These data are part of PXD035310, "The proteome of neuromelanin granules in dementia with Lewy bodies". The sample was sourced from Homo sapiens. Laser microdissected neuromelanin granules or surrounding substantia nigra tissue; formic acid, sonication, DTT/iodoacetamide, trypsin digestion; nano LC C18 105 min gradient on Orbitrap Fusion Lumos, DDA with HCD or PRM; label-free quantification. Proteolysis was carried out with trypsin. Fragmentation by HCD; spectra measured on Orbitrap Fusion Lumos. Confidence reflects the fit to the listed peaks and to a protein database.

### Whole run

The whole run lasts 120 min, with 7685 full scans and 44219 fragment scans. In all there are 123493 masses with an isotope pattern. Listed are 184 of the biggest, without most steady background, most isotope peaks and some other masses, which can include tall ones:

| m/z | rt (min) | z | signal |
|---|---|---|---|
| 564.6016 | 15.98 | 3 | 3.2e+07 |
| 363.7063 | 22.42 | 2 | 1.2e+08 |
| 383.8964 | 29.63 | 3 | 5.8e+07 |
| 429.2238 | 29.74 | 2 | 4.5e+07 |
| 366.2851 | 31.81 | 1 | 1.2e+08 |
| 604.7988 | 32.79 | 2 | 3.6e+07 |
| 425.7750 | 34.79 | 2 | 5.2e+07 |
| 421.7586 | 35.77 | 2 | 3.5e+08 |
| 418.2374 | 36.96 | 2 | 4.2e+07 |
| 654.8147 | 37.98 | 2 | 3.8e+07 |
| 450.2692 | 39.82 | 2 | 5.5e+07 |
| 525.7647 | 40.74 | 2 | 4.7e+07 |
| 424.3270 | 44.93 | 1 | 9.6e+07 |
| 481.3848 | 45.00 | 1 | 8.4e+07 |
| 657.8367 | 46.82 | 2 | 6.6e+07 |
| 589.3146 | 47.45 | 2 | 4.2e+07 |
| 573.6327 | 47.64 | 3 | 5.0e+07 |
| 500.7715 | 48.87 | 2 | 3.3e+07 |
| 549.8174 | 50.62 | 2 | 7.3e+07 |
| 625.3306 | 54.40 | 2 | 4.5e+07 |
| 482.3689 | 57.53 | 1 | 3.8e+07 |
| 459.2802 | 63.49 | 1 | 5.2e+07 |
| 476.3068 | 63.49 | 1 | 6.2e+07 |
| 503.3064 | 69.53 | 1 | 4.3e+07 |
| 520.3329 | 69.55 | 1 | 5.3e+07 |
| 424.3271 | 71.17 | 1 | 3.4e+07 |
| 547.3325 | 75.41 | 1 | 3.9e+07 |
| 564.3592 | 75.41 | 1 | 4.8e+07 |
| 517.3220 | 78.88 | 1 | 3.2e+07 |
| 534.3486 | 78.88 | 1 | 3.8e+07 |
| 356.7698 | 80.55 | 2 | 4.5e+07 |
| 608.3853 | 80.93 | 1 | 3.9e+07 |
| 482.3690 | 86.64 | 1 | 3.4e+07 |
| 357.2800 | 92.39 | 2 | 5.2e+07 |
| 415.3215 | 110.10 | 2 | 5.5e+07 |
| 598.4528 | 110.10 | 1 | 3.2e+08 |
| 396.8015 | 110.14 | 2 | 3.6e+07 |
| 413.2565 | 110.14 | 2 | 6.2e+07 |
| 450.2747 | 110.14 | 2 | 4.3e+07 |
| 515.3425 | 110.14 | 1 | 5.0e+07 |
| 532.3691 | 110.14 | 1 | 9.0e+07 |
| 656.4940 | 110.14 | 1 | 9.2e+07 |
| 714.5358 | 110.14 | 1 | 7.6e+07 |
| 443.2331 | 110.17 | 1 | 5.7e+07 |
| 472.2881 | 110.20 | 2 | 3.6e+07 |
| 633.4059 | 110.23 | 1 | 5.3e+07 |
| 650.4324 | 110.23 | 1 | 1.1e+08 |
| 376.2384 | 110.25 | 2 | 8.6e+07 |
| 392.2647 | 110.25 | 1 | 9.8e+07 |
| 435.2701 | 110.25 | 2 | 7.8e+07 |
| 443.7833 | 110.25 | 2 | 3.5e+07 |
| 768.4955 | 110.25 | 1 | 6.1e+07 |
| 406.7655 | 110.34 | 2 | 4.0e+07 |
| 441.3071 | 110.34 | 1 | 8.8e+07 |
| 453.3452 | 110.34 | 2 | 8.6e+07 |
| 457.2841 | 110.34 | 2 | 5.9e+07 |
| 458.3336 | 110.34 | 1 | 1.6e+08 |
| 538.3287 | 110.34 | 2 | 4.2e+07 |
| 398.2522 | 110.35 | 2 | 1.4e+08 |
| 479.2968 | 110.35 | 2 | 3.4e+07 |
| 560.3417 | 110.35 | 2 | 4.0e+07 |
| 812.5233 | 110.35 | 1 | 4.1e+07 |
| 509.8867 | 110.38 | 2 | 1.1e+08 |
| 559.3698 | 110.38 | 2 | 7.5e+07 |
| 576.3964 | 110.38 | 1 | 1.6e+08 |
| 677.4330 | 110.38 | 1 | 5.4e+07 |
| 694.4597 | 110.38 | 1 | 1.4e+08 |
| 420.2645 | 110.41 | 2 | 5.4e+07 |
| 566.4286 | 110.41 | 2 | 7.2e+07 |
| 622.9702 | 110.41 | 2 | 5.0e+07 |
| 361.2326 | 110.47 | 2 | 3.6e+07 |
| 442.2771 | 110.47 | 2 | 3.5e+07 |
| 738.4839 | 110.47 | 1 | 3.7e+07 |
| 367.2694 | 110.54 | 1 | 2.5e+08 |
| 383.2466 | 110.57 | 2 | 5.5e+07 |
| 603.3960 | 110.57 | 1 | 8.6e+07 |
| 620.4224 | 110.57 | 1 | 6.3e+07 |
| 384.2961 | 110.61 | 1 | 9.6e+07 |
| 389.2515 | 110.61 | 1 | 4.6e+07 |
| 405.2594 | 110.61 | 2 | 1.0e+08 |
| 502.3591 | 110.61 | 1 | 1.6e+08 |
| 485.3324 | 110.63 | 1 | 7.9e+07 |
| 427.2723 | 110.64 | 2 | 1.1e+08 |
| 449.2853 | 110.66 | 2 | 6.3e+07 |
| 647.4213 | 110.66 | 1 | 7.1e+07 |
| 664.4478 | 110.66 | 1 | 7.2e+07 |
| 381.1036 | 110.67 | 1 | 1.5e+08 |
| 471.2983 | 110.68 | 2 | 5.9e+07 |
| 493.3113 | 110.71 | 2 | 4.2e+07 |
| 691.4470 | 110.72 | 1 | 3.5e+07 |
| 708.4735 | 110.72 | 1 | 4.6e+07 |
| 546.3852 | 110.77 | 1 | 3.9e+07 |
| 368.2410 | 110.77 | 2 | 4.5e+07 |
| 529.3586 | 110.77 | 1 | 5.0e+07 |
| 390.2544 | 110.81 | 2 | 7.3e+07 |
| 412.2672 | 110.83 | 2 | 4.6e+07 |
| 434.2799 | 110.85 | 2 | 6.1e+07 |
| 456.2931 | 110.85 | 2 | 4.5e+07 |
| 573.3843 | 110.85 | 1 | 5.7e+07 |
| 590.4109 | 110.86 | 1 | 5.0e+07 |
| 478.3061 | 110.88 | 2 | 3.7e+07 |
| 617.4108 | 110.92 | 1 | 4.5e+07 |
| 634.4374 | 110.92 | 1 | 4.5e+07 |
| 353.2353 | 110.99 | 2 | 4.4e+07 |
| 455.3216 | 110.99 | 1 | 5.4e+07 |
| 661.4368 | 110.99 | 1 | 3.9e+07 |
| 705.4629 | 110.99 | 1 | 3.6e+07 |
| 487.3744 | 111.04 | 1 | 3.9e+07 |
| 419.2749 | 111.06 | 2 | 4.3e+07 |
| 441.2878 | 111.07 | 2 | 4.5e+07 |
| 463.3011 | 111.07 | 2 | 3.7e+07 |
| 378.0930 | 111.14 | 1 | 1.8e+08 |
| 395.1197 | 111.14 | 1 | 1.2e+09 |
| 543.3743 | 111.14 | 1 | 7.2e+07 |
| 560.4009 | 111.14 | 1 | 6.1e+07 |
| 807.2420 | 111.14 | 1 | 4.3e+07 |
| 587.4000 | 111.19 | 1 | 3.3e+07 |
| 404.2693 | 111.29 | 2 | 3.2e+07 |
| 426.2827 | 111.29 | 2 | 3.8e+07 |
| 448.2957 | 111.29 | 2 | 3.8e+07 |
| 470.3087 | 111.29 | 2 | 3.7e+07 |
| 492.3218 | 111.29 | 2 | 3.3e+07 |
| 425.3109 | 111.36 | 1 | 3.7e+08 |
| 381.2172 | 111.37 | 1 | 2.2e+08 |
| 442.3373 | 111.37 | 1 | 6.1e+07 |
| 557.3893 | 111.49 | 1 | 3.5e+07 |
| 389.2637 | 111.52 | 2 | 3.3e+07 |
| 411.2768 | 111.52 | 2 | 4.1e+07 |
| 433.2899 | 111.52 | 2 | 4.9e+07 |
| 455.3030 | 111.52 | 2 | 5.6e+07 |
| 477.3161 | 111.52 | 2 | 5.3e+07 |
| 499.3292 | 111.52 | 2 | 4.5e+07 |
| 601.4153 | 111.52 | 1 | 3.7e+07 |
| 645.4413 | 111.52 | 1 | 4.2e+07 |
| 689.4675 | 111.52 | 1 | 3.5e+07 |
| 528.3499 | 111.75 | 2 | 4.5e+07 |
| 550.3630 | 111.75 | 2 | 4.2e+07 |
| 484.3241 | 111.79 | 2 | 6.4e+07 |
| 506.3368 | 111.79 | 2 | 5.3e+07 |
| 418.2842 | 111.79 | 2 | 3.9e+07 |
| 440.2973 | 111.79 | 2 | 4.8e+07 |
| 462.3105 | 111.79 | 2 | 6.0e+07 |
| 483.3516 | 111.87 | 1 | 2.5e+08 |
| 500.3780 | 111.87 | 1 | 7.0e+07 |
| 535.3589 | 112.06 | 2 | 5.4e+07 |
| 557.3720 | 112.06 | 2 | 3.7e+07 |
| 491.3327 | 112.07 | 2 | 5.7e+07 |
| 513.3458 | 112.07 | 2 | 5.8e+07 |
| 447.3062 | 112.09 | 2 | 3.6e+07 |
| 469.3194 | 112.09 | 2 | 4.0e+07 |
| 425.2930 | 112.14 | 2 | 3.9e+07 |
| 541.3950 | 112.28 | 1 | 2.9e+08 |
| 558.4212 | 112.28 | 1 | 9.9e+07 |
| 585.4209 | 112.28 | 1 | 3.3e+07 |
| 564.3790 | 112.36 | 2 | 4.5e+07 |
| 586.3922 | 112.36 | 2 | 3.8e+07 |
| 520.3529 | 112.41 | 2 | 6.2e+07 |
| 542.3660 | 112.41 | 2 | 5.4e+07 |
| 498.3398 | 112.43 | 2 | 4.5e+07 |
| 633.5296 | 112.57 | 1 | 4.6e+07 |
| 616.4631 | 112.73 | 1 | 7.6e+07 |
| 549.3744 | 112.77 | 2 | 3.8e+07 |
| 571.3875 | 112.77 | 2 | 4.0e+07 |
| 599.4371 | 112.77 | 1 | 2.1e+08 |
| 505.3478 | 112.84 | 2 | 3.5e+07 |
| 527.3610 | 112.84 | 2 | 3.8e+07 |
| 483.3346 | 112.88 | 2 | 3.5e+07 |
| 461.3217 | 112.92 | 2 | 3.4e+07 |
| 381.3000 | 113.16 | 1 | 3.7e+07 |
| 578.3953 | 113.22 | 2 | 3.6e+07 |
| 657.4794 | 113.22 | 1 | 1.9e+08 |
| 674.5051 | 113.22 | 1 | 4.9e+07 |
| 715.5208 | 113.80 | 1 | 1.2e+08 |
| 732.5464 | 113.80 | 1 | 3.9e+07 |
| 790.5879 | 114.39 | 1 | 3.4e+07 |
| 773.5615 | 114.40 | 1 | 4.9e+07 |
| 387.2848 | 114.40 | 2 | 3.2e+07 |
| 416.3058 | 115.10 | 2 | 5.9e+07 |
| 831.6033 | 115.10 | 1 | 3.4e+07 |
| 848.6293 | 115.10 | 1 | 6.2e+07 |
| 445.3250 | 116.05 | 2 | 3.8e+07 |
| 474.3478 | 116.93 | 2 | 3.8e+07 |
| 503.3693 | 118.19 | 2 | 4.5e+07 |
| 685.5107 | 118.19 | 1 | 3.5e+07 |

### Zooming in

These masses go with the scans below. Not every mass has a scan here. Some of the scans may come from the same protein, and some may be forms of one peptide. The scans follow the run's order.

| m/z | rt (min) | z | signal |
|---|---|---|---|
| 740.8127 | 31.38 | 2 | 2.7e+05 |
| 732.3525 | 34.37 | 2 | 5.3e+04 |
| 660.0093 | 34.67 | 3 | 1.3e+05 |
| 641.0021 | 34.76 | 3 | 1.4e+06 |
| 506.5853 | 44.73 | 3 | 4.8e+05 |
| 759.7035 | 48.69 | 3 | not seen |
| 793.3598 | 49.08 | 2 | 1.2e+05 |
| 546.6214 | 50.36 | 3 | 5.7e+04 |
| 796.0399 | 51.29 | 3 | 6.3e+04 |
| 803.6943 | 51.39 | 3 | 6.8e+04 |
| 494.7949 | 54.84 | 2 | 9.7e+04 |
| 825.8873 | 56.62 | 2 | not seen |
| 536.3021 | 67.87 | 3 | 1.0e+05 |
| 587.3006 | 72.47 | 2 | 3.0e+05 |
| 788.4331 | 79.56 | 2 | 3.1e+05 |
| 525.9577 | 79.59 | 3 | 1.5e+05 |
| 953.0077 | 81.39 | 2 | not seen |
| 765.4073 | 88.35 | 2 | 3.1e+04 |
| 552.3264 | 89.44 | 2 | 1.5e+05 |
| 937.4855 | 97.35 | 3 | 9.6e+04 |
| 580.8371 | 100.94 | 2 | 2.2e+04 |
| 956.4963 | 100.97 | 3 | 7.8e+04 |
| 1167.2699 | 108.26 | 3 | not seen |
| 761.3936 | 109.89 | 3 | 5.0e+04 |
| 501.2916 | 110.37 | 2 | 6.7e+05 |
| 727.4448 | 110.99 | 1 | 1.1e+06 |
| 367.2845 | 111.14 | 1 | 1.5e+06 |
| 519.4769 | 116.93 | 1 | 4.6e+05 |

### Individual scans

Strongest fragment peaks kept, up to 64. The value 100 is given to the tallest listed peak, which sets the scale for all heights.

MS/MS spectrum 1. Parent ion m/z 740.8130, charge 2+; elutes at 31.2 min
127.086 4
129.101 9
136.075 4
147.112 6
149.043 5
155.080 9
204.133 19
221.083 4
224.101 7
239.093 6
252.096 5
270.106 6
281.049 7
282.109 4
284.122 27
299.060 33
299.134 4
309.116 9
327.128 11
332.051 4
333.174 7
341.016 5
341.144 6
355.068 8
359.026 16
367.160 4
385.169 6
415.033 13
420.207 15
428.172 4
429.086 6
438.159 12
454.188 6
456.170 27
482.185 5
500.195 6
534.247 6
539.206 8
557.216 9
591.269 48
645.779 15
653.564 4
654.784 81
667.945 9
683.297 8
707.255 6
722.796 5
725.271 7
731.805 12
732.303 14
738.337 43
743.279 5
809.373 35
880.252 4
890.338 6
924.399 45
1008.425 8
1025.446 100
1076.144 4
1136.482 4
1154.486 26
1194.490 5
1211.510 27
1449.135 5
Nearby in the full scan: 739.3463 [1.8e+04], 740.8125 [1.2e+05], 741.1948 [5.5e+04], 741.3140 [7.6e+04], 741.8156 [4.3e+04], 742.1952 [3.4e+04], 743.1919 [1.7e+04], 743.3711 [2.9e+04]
Sequence: DGPGETDAFGNSEGK, 99%
Fragment ions: y1 (147.112); y2 (204.133); y3 (333.174); y4 (420.207); y5 (534.247); y6 (591.269); y7 (738.337); y8 (809.373); y9 (924.399); y10 (1025.446); y11 (1154.486); y12 (1211.510); y13++ (654.784); y14++ (683.297); b3 (270.106); b4 (327.128); b5 (456.170); b6 (557.216); b8 (743.279); b9 (890.338); y1-H2O (129.101); y9-NH3++ (454.188); y10-NH3 (1008.425); y11-H2O (1136.482); y12-NH3 (1194.490); y13-H2O++ (645.779); b3-H2O (252.096); b4-H2O (309.116); b5-H2O (438.159); b6-H2O (539.206); b8-H2O (725.271); a4 (299.134); a5 (428.172); prec-H2O++ (731.805); int GP-CO (127.086); int GP (155.080); int PGE (284.122); int GPGE (341.144); int PGET (385.169); int PGETD (500.195); prec-H2O++ isotope (732.303)

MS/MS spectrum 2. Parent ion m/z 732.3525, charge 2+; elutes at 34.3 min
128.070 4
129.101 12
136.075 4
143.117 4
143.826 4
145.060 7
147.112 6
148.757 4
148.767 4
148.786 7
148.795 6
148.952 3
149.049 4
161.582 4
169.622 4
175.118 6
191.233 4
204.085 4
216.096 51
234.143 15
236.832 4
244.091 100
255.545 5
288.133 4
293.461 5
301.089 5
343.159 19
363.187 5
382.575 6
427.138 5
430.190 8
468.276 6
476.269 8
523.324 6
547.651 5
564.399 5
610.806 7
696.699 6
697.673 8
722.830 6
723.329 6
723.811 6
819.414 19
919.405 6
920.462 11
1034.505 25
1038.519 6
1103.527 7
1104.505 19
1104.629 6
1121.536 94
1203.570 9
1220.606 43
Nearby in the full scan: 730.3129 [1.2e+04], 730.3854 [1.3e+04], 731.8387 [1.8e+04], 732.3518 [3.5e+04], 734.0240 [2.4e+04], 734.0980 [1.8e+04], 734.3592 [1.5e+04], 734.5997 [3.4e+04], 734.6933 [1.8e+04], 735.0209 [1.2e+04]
Sequence: (+57.02)-DAVSNTTNQLESK, 65% or D(+57.02)AVSNTTNQLESK, 10% or something else, 25%
Fragment ions (best match): y1 (147.112); y2 (234.143); y3 (363.187); y4 (476.269); y7 (819.414); y8 (920.462); y9 (1034.505); y10 (1121.536); y11 (1220.606); y11++ (610.806); b2 (244.091); b3 (343.159); b4 (430.190); y1-H2O (129.101); y10-H2O (1103.527); y10-NH3 (1104.505); y11-NH3 (1203.570); a1 (145.060); a2 (216.096)

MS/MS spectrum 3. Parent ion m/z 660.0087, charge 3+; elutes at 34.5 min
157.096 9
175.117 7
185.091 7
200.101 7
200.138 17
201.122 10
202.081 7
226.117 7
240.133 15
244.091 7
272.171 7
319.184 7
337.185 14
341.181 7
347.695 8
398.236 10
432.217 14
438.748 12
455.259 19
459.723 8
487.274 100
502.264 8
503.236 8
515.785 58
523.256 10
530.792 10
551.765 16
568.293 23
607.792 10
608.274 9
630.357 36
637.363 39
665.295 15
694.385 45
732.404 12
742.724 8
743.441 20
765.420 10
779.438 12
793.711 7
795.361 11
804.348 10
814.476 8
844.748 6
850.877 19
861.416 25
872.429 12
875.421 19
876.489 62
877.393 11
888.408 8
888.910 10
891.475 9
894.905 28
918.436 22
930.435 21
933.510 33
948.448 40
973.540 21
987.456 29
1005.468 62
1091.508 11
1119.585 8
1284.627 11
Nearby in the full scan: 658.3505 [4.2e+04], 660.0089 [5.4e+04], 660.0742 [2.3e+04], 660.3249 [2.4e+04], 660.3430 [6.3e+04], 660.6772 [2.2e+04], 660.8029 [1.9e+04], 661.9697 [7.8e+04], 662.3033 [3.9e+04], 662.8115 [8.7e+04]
Sequence: no confident match

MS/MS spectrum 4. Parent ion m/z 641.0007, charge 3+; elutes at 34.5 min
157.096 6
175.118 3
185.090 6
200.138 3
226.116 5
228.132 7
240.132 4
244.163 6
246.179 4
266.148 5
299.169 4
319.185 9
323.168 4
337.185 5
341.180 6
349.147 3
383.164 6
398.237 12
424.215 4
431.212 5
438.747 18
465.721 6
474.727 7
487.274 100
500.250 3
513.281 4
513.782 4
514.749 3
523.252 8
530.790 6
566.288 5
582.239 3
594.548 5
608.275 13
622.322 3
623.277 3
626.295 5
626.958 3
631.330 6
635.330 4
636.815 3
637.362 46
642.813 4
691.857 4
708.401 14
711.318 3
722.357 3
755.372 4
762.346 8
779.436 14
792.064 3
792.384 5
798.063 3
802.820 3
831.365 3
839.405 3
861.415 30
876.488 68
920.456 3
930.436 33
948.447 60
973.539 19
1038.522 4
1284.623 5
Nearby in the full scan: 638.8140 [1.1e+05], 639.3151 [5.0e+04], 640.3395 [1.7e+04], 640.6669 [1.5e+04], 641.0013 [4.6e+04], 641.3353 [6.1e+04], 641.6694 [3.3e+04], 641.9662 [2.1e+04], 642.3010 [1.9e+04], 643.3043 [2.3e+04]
Sequence: GSTHPQPGVSPPAAPAAPGPK, 99%
Fragment ions: y2 (244.163); y4 (398.237); y7 (637.362); y7++ (319.185); y8 (708.401); y9 (779.436); y10 (876.488); y10++ (438.747); y11 (973.539); y11++ (487.274); y12++ (530.790); b4 (383.164); b6 (608.275); b8 (762.346); b9 (861.415); b9++ (431.212); b10 (948.447); b10++ (474.727); b11++ (523.252); b14 (1284.623); b14++ (642.813); b10-H2O (930.436); b10-H2O++ (465.721); a10 (920.456); int GV (157.096); int SP (185.090); int PQ (226.116); int PAA (240.132); int PPA (266.148); int PQP (323.168); int PPAA (337.185); int PGVS (341.180); int PQPGVS (566.288)

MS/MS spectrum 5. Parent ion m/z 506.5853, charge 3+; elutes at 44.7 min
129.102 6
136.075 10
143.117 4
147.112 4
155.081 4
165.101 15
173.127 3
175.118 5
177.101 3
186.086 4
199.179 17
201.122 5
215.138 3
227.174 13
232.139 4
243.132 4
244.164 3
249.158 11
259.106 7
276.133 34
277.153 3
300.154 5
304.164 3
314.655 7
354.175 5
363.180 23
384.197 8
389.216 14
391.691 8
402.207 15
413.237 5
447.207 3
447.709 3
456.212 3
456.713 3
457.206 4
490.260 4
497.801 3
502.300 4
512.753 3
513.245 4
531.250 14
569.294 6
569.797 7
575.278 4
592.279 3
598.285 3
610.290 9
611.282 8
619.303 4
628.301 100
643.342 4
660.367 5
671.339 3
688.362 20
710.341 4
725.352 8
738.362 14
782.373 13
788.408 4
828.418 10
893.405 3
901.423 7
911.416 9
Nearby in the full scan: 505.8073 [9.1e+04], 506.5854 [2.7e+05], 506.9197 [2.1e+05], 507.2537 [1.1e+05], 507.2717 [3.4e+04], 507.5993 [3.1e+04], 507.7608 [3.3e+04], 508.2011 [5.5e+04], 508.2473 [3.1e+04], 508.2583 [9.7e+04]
Sequence: none found

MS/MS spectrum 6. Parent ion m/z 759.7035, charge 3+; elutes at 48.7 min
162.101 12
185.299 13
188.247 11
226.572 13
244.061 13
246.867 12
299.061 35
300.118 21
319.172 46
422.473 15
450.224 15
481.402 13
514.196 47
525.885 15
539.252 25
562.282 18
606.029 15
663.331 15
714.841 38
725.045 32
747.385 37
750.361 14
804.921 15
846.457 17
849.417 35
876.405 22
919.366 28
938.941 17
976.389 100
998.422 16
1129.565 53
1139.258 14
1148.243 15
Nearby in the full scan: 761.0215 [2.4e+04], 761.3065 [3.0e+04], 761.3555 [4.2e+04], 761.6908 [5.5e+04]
Sequence: VHELQGNAPSDPDAVSAEEALK, 60% or something else, 40%
Fragment ions: y7 (747.385); y8 (846.457); y11 (1129.565); y14++ (714.841); y15++ (750.361); b8 (849.417); int PSD (300.118)

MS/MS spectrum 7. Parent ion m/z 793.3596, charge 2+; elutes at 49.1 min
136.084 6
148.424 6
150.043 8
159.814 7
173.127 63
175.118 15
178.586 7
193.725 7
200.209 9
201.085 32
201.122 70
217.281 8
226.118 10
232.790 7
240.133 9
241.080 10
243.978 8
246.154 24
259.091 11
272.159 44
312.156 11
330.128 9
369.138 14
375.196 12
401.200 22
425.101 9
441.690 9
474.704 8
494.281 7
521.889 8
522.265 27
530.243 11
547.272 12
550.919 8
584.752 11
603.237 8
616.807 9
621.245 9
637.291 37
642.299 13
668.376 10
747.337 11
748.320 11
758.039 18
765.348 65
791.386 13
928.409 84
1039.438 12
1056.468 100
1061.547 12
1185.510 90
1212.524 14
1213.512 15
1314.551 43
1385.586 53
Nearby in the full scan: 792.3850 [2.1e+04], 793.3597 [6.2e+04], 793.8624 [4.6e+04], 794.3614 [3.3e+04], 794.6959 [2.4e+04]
Sequence: SLAEEQYQDFEAR, 99%
Fragment ions: y1 (175.118); y2 (246.154); y3 (375.196); y4 (522.265); y5 (637.291); y6 (765.348); y7 (928.409); y8 (1056.468); y9 (1185.510); y10 (1314.551); y11 (1385.586); b2 (201.122); b3 (272.159); b4 (401.200); b5 (530.243); y6-H2O (747.337); y6-NH3 (748.320); y8-NH3 (1039.438); a2 (173.127); int AE (201.085); int EE-H2O (241.080); int EE (259.091); int AEE (330.128)

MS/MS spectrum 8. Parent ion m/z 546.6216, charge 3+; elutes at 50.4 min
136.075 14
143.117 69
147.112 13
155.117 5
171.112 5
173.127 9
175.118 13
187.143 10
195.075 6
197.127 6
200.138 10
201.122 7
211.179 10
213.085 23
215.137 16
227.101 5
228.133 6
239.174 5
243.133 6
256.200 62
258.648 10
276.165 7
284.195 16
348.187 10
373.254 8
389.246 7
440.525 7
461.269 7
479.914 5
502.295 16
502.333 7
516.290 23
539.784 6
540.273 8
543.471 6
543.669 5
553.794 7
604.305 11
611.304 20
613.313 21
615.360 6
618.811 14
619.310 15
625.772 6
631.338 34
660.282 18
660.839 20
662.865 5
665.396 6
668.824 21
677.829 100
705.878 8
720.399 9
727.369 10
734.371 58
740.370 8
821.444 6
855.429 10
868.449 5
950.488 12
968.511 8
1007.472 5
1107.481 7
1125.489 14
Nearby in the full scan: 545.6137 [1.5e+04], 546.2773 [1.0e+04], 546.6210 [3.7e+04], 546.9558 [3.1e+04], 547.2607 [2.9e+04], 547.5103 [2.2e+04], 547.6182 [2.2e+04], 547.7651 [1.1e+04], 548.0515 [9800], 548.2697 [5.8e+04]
Sequence: (+57.02)-LLEEQLQHEISNK, 80% or something else, 20%
Fragment ions: y1 (147.112); y3 (348.187); y4 (461.269); y6 (727.369); y7 (855.429); y8 (968.511); y10++ (613.313); y11++ (677.829); y12++ (734.371); b1 (171.112); b2 (284.195); y9-H2O++ (539.784); y9-NH3++ (540.273); y10-H2O++ (604.305); y11-H2O++ (668.824); a1 (143.117); a2 (256.200); int IS-CO (173.127); int IS (201.122); int LE-CO (215.137); int LE (243.133)

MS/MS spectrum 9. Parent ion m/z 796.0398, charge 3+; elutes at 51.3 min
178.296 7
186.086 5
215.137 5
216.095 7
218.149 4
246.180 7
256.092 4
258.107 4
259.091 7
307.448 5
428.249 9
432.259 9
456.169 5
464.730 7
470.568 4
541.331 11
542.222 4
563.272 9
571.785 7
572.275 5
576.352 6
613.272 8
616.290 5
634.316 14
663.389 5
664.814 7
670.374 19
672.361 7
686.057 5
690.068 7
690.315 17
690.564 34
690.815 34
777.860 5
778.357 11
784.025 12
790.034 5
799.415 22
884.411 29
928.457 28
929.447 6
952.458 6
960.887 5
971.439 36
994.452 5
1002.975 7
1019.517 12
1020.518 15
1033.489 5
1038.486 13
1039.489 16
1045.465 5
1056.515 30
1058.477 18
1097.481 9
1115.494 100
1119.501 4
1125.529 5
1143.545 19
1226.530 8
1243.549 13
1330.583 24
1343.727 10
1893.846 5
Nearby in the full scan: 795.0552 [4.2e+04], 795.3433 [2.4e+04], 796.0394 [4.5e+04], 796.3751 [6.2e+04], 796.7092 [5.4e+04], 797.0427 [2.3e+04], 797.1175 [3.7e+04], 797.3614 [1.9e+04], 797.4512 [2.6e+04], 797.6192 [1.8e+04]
Sequence: KVAELEEEQSQGSSSYSDWVK, 99%
Fragment ions: y2 (246.180); y3 (432.259); y5 (634.316); y7 (884.411); y8 (971.439); y9 (1058.477); y10 (1115.494); y11 (1243.549); y12 (1330.583); b4 (428.249); b5 (541.331); b6 (670.374); b7 (799.415); b8 (928.457); b8++ (464.730); b9 (1056.515); b10 (1143.545); b10++ (572.275); b12++ (664.814); y10-H2O (1097.481); y11-NH3 (1226.530); y11-H2O++ (613.272); b9-NH3 (1039.489); b10-H2O (1125.529); b10-H2O++ (563.272); prec-H2O+++ (790.034); int QG (186.086); int QS (216.095); int EQ (258.107); int EE (259.091)

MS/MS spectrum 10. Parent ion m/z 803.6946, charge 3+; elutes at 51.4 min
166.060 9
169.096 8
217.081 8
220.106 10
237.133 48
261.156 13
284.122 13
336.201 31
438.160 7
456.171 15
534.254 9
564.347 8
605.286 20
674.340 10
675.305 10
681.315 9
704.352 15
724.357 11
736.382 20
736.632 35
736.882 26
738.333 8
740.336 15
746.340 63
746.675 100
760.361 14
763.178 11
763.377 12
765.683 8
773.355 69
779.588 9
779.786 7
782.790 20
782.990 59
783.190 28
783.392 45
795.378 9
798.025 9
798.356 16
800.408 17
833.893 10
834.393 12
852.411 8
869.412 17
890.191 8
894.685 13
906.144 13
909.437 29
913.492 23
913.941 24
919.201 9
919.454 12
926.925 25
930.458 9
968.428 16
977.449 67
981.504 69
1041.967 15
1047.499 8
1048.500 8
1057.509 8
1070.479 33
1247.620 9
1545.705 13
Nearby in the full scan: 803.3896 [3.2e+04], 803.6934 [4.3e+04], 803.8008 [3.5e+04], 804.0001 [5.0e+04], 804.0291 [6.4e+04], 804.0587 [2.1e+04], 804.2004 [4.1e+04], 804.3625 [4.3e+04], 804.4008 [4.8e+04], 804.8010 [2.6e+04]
Sequence: DGPGETDAFGN(+0.98)SEGKELVASGENK, 95%
Fragment ions: y2 (261.156); y6 (605.286); y7 (704.352); y13++ (674.340); y15++ (760.361); y16++ (833.893); y17++ (869.412); y18++ (926.925); y19++ (977.449); y20++ (1041.967); y21++ (1070.479); y22+++ (746.340); b5 (456.171); y8-NH3 (800.408); b5-H2O (438.160); int PGE (284.122); y22+++ isotope (746.675); y16++ isotope (834.393)

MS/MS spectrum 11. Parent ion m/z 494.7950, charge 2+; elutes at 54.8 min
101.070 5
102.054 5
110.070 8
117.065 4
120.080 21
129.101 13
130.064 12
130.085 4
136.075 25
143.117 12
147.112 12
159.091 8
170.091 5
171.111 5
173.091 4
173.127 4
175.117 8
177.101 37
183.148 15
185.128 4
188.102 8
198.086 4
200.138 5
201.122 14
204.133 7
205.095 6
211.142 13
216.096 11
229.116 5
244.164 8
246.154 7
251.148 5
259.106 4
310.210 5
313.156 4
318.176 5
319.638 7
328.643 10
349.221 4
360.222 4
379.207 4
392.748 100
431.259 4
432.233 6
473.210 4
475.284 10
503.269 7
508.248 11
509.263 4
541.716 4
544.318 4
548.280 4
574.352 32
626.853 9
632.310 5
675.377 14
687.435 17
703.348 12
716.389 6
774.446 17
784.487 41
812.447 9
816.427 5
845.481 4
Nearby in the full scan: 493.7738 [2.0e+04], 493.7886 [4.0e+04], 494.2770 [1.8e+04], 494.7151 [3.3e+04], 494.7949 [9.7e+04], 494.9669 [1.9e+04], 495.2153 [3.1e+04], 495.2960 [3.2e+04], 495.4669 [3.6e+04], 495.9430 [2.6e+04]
Sequence: GFPLVTVQK, 99%
Fragment ions: y1 (147.112); y4 (475.284); y5 (574.352); y6 (687.435); y7 (784.487); y7++ (392.748); b2 (205.095); y1-H2O (129.101); y1-NH3 (130.085); a2 (177.101); int VT-CO (173.127); int PL-CO (183.148); int VT (201.122); int PL (211.142); int PLV (310.210); imm(Q) (101.070); imm(F) (120.080)

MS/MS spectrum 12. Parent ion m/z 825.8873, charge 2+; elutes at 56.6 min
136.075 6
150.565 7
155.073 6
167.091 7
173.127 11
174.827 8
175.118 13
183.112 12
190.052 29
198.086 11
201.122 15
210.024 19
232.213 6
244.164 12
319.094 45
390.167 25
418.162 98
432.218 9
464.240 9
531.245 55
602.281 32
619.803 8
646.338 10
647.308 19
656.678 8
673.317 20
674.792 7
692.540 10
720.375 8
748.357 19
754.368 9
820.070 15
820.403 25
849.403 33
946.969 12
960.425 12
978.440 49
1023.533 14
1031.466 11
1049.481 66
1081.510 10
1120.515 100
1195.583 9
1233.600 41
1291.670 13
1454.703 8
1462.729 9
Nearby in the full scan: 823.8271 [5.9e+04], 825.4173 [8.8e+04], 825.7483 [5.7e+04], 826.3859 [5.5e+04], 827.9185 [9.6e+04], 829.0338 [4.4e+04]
Sequence: (+42.01)-M(+15.99)EVLAAETTSQQER, 99%
Fragment ions: y1 (175.118); y3 (432.218); y5 (647.308); y6 (748.357); y7 (849.403); y8 (978.440); y9 (1049.481); y10 (1120.515); y11 (1233.600); b1 (190.052); b2 (319.094); b3 (418.162); b4 (531.245); b5 (602.281); b6 (673.317); y8-H2O (960.425); y9-H2O (1031.466); a3 (390.167)

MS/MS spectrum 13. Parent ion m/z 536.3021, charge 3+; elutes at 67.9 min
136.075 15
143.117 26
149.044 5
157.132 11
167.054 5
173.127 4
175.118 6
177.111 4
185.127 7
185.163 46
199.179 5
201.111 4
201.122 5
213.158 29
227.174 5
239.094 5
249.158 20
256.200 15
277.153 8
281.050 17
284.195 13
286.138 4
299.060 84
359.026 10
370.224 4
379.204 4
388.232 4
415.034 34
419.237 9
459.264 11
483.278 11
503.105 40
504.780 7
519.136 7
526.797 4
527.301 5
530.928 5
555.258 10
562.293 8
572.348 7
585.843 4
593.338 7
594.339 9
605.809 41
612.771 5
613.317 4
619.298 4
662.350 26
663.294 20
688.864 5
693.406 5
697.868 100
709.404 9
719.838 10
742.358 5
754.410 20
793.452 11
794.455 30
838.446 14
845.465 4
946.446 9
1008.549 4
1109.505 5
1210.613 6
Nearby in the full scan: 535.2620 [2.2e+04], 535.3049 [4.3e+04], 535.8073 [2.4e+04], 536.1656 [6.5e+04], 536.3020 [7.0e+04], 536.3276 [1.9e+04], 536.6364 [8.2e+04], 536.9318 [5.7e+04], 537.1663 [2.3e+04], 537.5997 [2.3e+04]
Sequence: VLAISDGIEHIGNLR, 99%
Fragment ions: y1 (175.118); y4 (459.264); y5 (572.348); y6 (709.404); y7 (838.446); y9 (1008.549); y9++ (504.780); y10++ (562.293); y11 (1210.613); y11++ (605.809); y12++ (662.350); y13++ (697.868); y14++ (754.410); b2 (213.158); b3 (284.195); y13-H2O++ (688.864); a2 (185.163); a3 (256.200); int LA-CO (157.132); int IS-CO (173.127); int LA (185.127); int IS (201.122); int DGI (286.138)

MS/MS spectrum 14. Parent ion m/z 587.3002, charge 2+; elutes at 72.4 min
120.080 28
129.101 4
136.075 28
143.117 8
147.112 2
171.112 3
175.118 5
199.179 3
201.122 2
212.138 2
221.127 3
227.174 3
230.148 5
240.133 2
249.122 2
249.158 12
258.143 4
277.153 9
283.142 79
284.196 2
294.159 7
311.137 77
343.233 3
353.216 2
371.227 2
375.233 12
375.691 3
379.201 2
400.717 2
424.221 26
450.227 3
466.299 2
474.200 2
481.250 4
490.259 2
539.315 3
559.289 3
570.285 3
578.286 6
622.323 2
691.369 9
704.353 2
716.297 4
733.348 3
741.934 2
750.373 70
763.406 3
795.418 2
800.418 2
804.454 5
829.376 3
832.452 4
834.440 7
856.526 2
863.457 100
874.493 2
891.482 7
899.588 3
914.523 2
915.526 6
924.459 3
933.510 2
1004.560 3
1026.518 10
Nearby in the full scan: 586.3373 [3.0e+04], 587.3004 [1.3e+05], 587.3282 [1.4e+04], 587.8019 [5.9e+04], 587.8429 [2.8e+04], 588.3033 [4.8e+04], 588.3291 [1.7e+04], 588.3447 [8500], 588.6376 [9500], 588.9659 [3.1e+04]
Sequence: FYLYPDLSR, 99%
Fragment ions: y1 (175.118); y3 (375.233); y4 (490.259); y5++ (294.159); y6 (750.373); y6++ (375.691); y7 (863.457); y8 (1026.518); b2 (311.137); b3 (424.221); y5-NH3 (570.285); y6-NH3 (733.348); a2 (283.142); prec-H2O++ (578.286); int LS (201.122); int YL-CO (249.158); int YL (277.153); imm(F) (120.080); imm(Y) (136.075)
Probable second peptide in the scan: GILSLIQSSTR, 2+, precursor 587.84. Ions: b2 (171.112); b3 (284.196); b4 (371.227); y4 (450.227); y6 (691.369); y7 (804.454); y8 (891.482); y9 (1004.560)

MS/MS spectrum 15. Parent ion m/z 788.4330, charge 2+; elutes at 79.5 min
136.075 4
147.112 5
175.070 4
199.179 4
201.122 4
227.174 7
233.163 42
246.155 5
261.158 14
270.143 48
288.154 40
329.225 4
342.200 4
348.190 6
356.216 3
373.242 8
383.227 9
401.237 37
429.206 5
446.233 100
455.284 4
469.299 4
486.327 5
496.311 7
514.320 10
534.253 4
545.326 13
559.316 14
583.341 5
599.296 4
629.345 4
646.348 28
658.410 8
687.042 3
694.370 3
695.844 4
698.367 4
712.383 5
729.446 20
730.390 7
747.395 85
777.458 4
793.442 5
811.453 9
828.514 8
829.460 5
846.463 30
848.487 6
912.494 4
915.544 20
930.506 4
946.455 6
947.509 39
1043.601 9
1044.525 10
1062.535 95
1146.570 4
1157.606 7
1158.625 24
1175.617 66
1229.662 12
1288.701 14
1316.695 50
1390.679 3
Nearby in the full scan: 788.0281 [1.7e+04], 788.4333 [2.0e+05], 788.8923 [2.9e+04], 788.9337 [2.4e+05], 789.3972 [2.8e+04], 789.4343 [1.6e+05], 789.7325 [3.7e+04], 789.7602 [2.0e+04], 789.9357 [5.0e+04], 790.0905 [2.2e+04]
Sequence: SSLLLDTVTSIPSSR, 99%
Fragment ions: y4 (446.233); y5 (559.316); y6 (646.348); y7 (747.395); y8 (846.463); y9 (947.509); y10 (1062.535); y11 (1175.617); y12 (1288.701); b2 (175.070); b3 (288.154); b4 (401.237); b5 (514.320); b6 (629.345); b7 (730.390); b8 (829.460); b9 (930.506); y4-NH3 (429.206); y10-H2O (1044.525); y11-H2O (1157.606); b3-H2O (270.143); b4-H2O (383.227); b5-H2O (496.311); b7-H2O (712.383); b8-H2O (811.453); b9-H2O (912.494); a4 (373.242); a5 (486.327); int LL-CO (199.179); int SL (201.122); int LL (227.174); int LLD (342.200); int LLLD (455.284)
Probable second peptide in the scan: FISADQSVALGELVK, 2+, precursor 788.93. Ions: y1 (147.112); b2 (261.158); b3 (348.190); b5 (534.253); y5 (545.326); y6 (658.410); y7 (729.446); y8 (828.514); y9 (915.544); y10 (1043.601); y11 (1158.625); y12 (1229.662); y13 (1316.695)

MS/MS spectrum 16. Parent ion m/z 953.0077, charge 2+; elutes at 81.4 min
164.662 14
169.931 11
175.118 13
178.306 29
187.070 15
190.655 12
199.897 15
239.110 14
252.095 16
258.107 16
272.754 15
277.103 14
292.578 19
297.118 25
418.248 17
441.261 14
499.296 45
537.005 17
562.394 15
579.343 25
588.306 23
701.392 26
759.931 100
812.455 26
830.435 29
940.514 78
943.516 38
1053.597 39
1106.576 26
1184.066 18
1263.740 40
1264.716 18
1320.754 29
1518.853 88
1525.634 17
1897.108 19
Sequence: EAGEPTGPILGAEALPGGLR, 90%
Fragment ions: y1 (175.118); y5 (499.296); y8 (812.455); y10 (940.514); y11 (1053.597); y13 (1263.740); y14 (1320.754); y16 (1518.853); y16++ (759.931); b3 (258.107); int GE (187.070); int PTGPIL (579.343)

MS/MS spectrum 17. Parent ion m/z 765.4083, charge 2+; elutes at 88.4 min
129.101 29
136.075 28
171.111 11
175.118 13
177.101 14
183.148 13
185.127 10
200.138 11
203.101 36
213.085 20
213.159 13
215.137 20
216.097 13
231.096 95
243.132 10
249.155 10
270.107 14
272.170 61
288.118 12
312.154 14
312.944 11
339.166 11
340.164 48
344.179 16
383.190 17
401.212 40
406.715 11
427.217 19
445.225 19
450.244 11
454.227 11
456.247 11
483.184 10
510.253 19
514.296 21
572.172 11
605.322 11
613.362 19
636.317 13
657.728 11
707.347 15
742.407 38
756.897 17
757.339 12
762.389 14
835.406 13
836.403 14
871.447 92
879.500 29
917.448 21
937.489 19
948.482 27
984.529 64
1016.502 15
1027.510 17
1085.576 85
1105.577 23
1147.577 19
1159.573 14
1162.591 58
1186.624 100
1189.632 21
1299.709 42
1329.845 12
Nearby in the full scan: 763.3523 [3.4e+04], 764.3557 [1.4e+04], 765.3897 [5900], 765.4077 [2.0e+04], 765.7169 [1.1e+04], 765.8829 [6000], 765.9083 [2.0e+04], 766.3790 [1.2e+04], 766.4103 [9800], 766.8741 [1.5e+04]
Sequence: TELTTLEEVLEPR, 99%
Fragment ions: y1 (175.118); y2 (272.170); y3 (401.212); y4 (514.296); y5 (613.362); y6 (742.407); y7 (871.447); y8 (984.529); y9 (1085.576); y10 (1186.624); y11 (1299.709); b2 (231.096); b3 (344.179); b4 (445.225); b8 (917.448); b9 (1016.502); b2-H2O (213.085); b4-H2O (427.217); a2 (203.101); int VL (213.159); int LT (215.137); int EL (243.132)

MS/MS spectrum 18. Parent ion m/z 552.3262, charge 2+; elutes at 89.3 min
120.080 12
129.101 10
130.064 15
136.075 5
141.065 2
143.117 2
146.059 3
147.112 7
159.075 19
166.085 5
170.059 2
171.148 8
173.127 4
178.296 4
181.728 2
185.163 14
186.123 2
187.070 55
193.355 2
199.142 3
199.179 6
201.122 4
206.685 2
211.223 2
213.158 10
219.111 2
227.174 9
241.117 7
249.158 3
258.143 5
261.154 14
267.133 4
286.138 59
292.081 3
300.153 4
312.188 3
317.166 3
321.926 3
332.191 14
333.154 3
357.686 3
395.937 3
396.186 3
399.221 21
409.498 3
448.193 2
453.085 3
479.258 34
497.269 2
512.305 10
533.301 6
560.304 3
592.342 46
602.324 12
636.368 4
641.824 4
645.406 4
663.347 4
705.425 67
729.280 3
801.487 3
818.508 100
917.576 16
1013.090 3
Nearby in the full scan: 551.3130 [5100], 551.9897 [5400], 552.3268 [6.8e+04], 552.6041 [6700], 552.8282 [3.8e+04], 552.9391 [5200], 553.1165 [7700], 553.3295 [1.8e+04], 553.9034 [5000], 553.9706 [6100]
Sequence: DAVLLLFANK, 99%
Fragment ions: y1 (147.112); y2 (261.154); y3 (332.191); y4 (479.258); y5 (592.342); y6 (705.425); y7 (818.508); y8 (917.576); b2 (187.070); b3 (286.138); b4 (399.221); b5 (512.305); y1-H2O (129.101); y7-NH3 (801.487); a2 (159.075); a3 (258.143); int VL-CO (185.163); int LL-CO (199.179); int VL (213.158); int FA (219.111); int LL (227.174); int FAN (333.154); imm(F) (120.080)

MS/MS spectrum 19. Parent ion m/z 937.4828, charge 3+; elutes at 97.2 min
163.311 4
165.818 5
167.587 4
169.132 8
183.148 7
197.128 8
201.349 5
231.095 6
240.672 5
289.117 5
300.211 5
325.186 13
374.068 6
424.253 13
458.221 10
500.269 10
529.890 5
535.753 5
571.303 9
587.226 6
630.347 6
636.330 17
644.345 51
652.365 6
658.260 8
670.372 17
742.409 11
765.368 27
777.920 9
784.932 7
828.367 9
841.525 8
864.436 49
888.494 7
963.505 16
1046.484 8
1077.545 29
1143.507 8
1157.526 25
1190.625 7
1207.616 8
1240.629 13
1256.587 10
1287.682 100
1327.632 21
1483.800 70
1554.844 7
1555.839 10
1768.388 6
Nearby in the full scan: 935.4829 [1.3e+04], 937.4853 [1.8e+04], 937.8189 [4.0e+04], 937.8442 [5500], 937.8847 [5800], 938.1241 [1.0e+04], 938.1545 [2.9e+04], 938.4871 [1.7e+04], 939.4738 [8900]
Sequence: LSDALAVEDDQVAPVPLNVVETSSSVR, 99%
Fragment ions: y6 (636.330); y7 (765.368); y8 (864.436); y9 (963.505); y10 (1077.545); y11 (1190.625); y12 (1287.682); y12++ (644.345); y14 (1483.800); y14++ (742.409); y15 (1554.844); y15++ (777.920); b5 (500.269); b6 (571.303); b7 (670.372); b11 (1157.526); b12 (1256.587); b13 (1327.632); b7-H2O (652.365); int PV-CO (169.132); int PV (197.128); int ET (231.095); int PLN (325.186); int VPLN (424.253); y15 isotope (1555.839)

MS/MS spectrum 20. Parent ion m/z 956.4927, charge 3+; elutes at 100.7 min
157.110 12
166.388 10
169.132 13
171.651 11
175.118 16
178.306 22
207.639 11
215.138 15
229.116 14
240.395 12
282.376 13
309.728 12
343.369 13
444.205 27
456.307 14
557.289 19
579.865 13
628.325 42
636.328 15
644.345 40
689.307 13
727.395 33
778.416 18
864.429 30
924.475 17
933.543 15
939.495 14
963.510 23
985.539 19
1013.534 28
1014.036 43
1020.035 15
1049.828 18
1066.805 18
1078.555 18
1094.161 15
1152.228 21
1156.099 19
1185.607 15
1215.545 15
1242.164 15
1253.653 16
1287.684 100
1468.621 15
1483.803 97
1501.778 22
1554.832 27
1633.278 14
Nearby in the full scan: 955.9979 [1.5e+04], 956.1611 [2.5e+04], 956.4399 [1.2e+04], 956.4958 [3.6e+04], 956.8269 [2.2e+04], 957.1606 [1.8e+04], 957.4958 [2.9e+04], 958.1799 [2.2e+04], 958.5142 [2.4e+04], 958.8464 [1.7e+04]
Sequence: (+57.02)-LSDALAVEDDQVAPVPLNVVETSSSVR, 35% or something else, 65%
Fragment ions: y1 (175.118); y6 (636.328); y8 (864.429); y9 (963.510); y12 (1287.684); y12++ (644.345); y14 (1483.803); y15 (1554.832); b4 (444.205); b5 (557.289); b6 (628.325); b7 (727.395); int VE (229.116)

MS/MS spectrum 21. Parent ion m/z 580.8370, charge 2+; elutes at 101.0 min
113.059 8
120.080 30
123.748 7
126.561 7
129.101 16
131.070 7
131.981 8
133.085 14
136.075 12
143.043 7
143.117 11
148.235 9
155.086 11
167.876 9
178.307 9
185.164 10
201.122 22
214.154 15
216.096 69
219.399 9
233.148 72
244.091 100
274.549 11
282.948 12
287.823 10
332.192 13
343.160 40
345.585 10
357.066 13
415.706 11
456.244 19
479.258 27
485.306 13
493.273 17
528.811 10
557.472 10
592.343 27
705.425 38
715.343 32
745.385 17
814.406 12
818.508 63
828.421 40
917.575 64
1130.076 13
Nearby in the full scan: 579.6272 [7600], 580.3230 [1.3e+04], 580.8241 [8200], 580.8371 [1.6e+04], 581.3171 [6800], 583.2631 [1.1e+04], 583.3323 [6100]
Against scan 18, the neutral mass is about 57.02 Da heavier. The peaks in common include that scan's y3, y4, y5, y6, y7 and y8. Shifted by that mass: scan 18's b2 to 244.091, b3 to 343.160, b4 to 456.244.
Sequence: (+57.02)-DAVLLLFANK, 65% or D(+57.02)AVLLLFANK, 5% or something else, 30%
Fragment ions (best match): y3 (332.192); y4 (479.258); y5 (592.343); y6 (705.425); y7 (818.508); y8 (917.575); b2 (244.091); b3 (343.160); b4 (456.244); y1-H2O (129.101); a2 (216.096); imm(F) (120.080)

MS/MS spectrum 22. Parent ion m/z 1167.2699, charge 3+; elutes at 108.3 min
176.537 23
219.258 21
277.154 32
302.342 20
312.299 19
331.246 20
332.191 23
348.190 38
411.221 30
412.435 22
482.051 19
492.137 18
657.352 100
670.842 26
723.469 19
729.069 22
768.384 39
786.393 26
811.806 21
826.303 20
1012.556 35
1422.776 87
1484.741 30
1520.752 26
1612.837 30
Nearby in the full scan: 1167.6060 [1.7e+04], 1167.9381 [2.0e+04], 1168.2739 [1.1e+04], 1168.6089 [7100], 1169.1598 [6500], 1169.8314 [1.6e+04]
Sequence: YIAIASTTVETTDPEKEVEPALELLEPIDQK(+57.02), 25% or YIAIASTTVETTDPEKEVEPALELLEPID(+57.02)QK, 10% or something else, 65%
Fragment ions (best match): y2 (332.191); y5 (657.352); y6 (786.393); y8 (1012.556); y12 (1422.776); y26++ (1484.741); b2 (277.154); b3 (348.190); y6-H2O (768.384); int EPAL (411.221)

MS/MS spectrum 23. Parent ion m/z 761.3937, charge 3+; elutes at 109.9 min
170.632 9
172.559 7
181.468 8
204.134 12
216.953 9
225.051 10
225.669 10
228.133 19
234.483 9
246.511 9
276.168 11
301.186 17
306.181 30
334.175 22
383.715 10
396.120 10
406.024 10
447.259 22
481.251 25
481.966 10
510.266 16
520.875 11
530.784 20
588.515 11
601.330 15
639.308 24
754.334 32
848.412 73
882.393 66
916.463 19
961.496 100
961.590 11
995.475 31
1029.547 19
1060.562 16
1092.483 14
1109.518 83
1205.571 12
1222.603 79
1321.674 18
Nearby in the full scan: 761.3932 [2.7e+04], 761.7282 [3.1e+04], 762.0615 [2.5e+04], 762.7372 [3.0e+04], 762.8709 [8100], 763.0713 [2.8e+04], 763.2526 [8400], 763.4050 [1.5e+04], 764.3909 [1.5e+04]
Sequence: (+57.02)-IYLTADNLVLNLQDESFTR, 60% or something else, 40%
Fragment ions: y2 (276.168); y4 (510.266); y5 (639.308); y6 (754.334); y7 (882.393); y8 (995.475); y9 (1109.518); y10 (1222.603); y11 (1321.674); b2 (334.175); b3 (447.259); b7 (848.412); b8 (961.496); b9 (1060.562); y9-NH3 (1092.483); y10-NH3 (1205.571); b5-H2O (601.330); a2 (306.181); int NL (228.133)

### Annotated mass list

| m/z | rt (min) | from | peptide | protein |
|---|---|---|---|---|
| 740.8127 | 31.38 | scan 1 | DGPGETDAFGNSEGK | GLS |
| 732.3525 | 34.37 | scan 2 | (+57.02)-DAVSNTTNQLESK (uncertain) | KTN1, if the peptide is right |
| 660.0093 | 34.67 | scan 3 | not assigned | - |
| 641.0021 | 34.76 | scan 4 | GSTHPQPGVSPPAAPAAPGPK | GLS |
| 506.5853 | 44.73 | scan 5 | not assigned | - |
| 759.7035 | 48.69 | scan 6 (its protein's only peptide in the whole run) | VHELQGNAPSDPDAVSAEEALK (uncertain) | ELP1, if the peptide is right (rests on one peptide) |
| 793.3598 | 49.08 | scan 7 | SLAEEQYQDFEAR | ATP9A |
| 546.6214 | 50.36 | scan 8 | (+57.02)-LLEEQLQHEISNK (uncertain) | KTN1, if the peptide is right |
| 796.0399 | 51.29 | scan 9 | KVAELEEEQSQGSSSYSDWVK | MAP1A |
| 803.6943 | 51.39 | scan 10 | DGPGETDAFGN(+0.98)SEGKELVASGENK | GLS |
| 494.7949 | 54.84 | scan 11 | GFPLVTVQK | LNPEP |
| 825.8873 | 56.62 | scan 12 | (+42.01)-M(+15.99)EVLAAETTSQQER | PALM |
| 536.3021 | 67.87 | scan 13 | VLAISDGIEHIGNLR | SLC6A11 |
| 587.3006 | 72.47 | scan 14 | FYLYPDLSR | SLC6A11 |
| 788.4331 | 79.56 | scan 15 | SSLLLDTVTSIPSSR | MAP1A |
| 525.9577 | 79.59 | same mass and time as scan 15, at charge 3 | SSLLLDTVTSIPSSR | MAP1A |
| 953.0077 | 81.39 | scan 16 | EAGEPTGPILGAEALPGGLR | MAP1A |
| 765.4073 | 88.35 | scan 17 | TELTTLEEVLEPR | TTYH1 |
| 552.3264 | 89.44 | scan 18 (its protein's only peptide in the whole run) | DAVLLLFANK | ARF4 (rests on one peptide) |
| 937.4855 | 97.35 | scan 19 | LSDALAVEDDQVAPVPLNVVETSSSVR | KTN1 |
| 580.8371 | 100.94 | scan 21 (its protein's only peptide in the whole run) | (+57.02)-DAVLLLFANK (uncertain) | ARF4, if the peptide is right (rests on one peptide) |
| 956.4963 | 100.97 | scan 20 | (+57.02)-LSDALAVEDDQVAPVPLNVVETSSSVR (only a guess) | KTN1, if the peptide is right |
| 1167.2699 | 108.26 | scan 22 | YIAIASTTVETTDPEKEVEPALELLEPIDQK(+57.02) (only a guess) | GDI1, if the peptide is right |
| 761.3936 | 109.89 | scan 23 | (+57.02)-IYLTADNLVLNLQDESFTR (uncertain) | PHB2, if the peptide is right |
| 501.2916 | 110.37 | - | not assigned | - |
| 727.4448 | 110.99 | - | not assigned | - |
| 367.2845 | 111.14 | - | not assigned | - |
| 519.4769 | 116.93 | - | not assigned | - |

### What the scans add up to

- Scans 1, 4 and 10: 3 peptides of Glutaminase kidney isoform, mitochondrial (GLS, O94925). These scans cover residues 86-130 of its 669 residues.
- Scans 9, 15 and 16: 3 peptides of Microtubule-associated protein 1A (MAP1A, P78559). These scans cover residues 105-125, 865-879 and 1104-1123 of its 2803 residues.
- Scans 13 and 14: 2 peptides of Sodium- and chloride-dependent GABA transporter 3 (SLC6A11, P48066). These scans cover residues 211-225 and 284-292 of its 632 residues.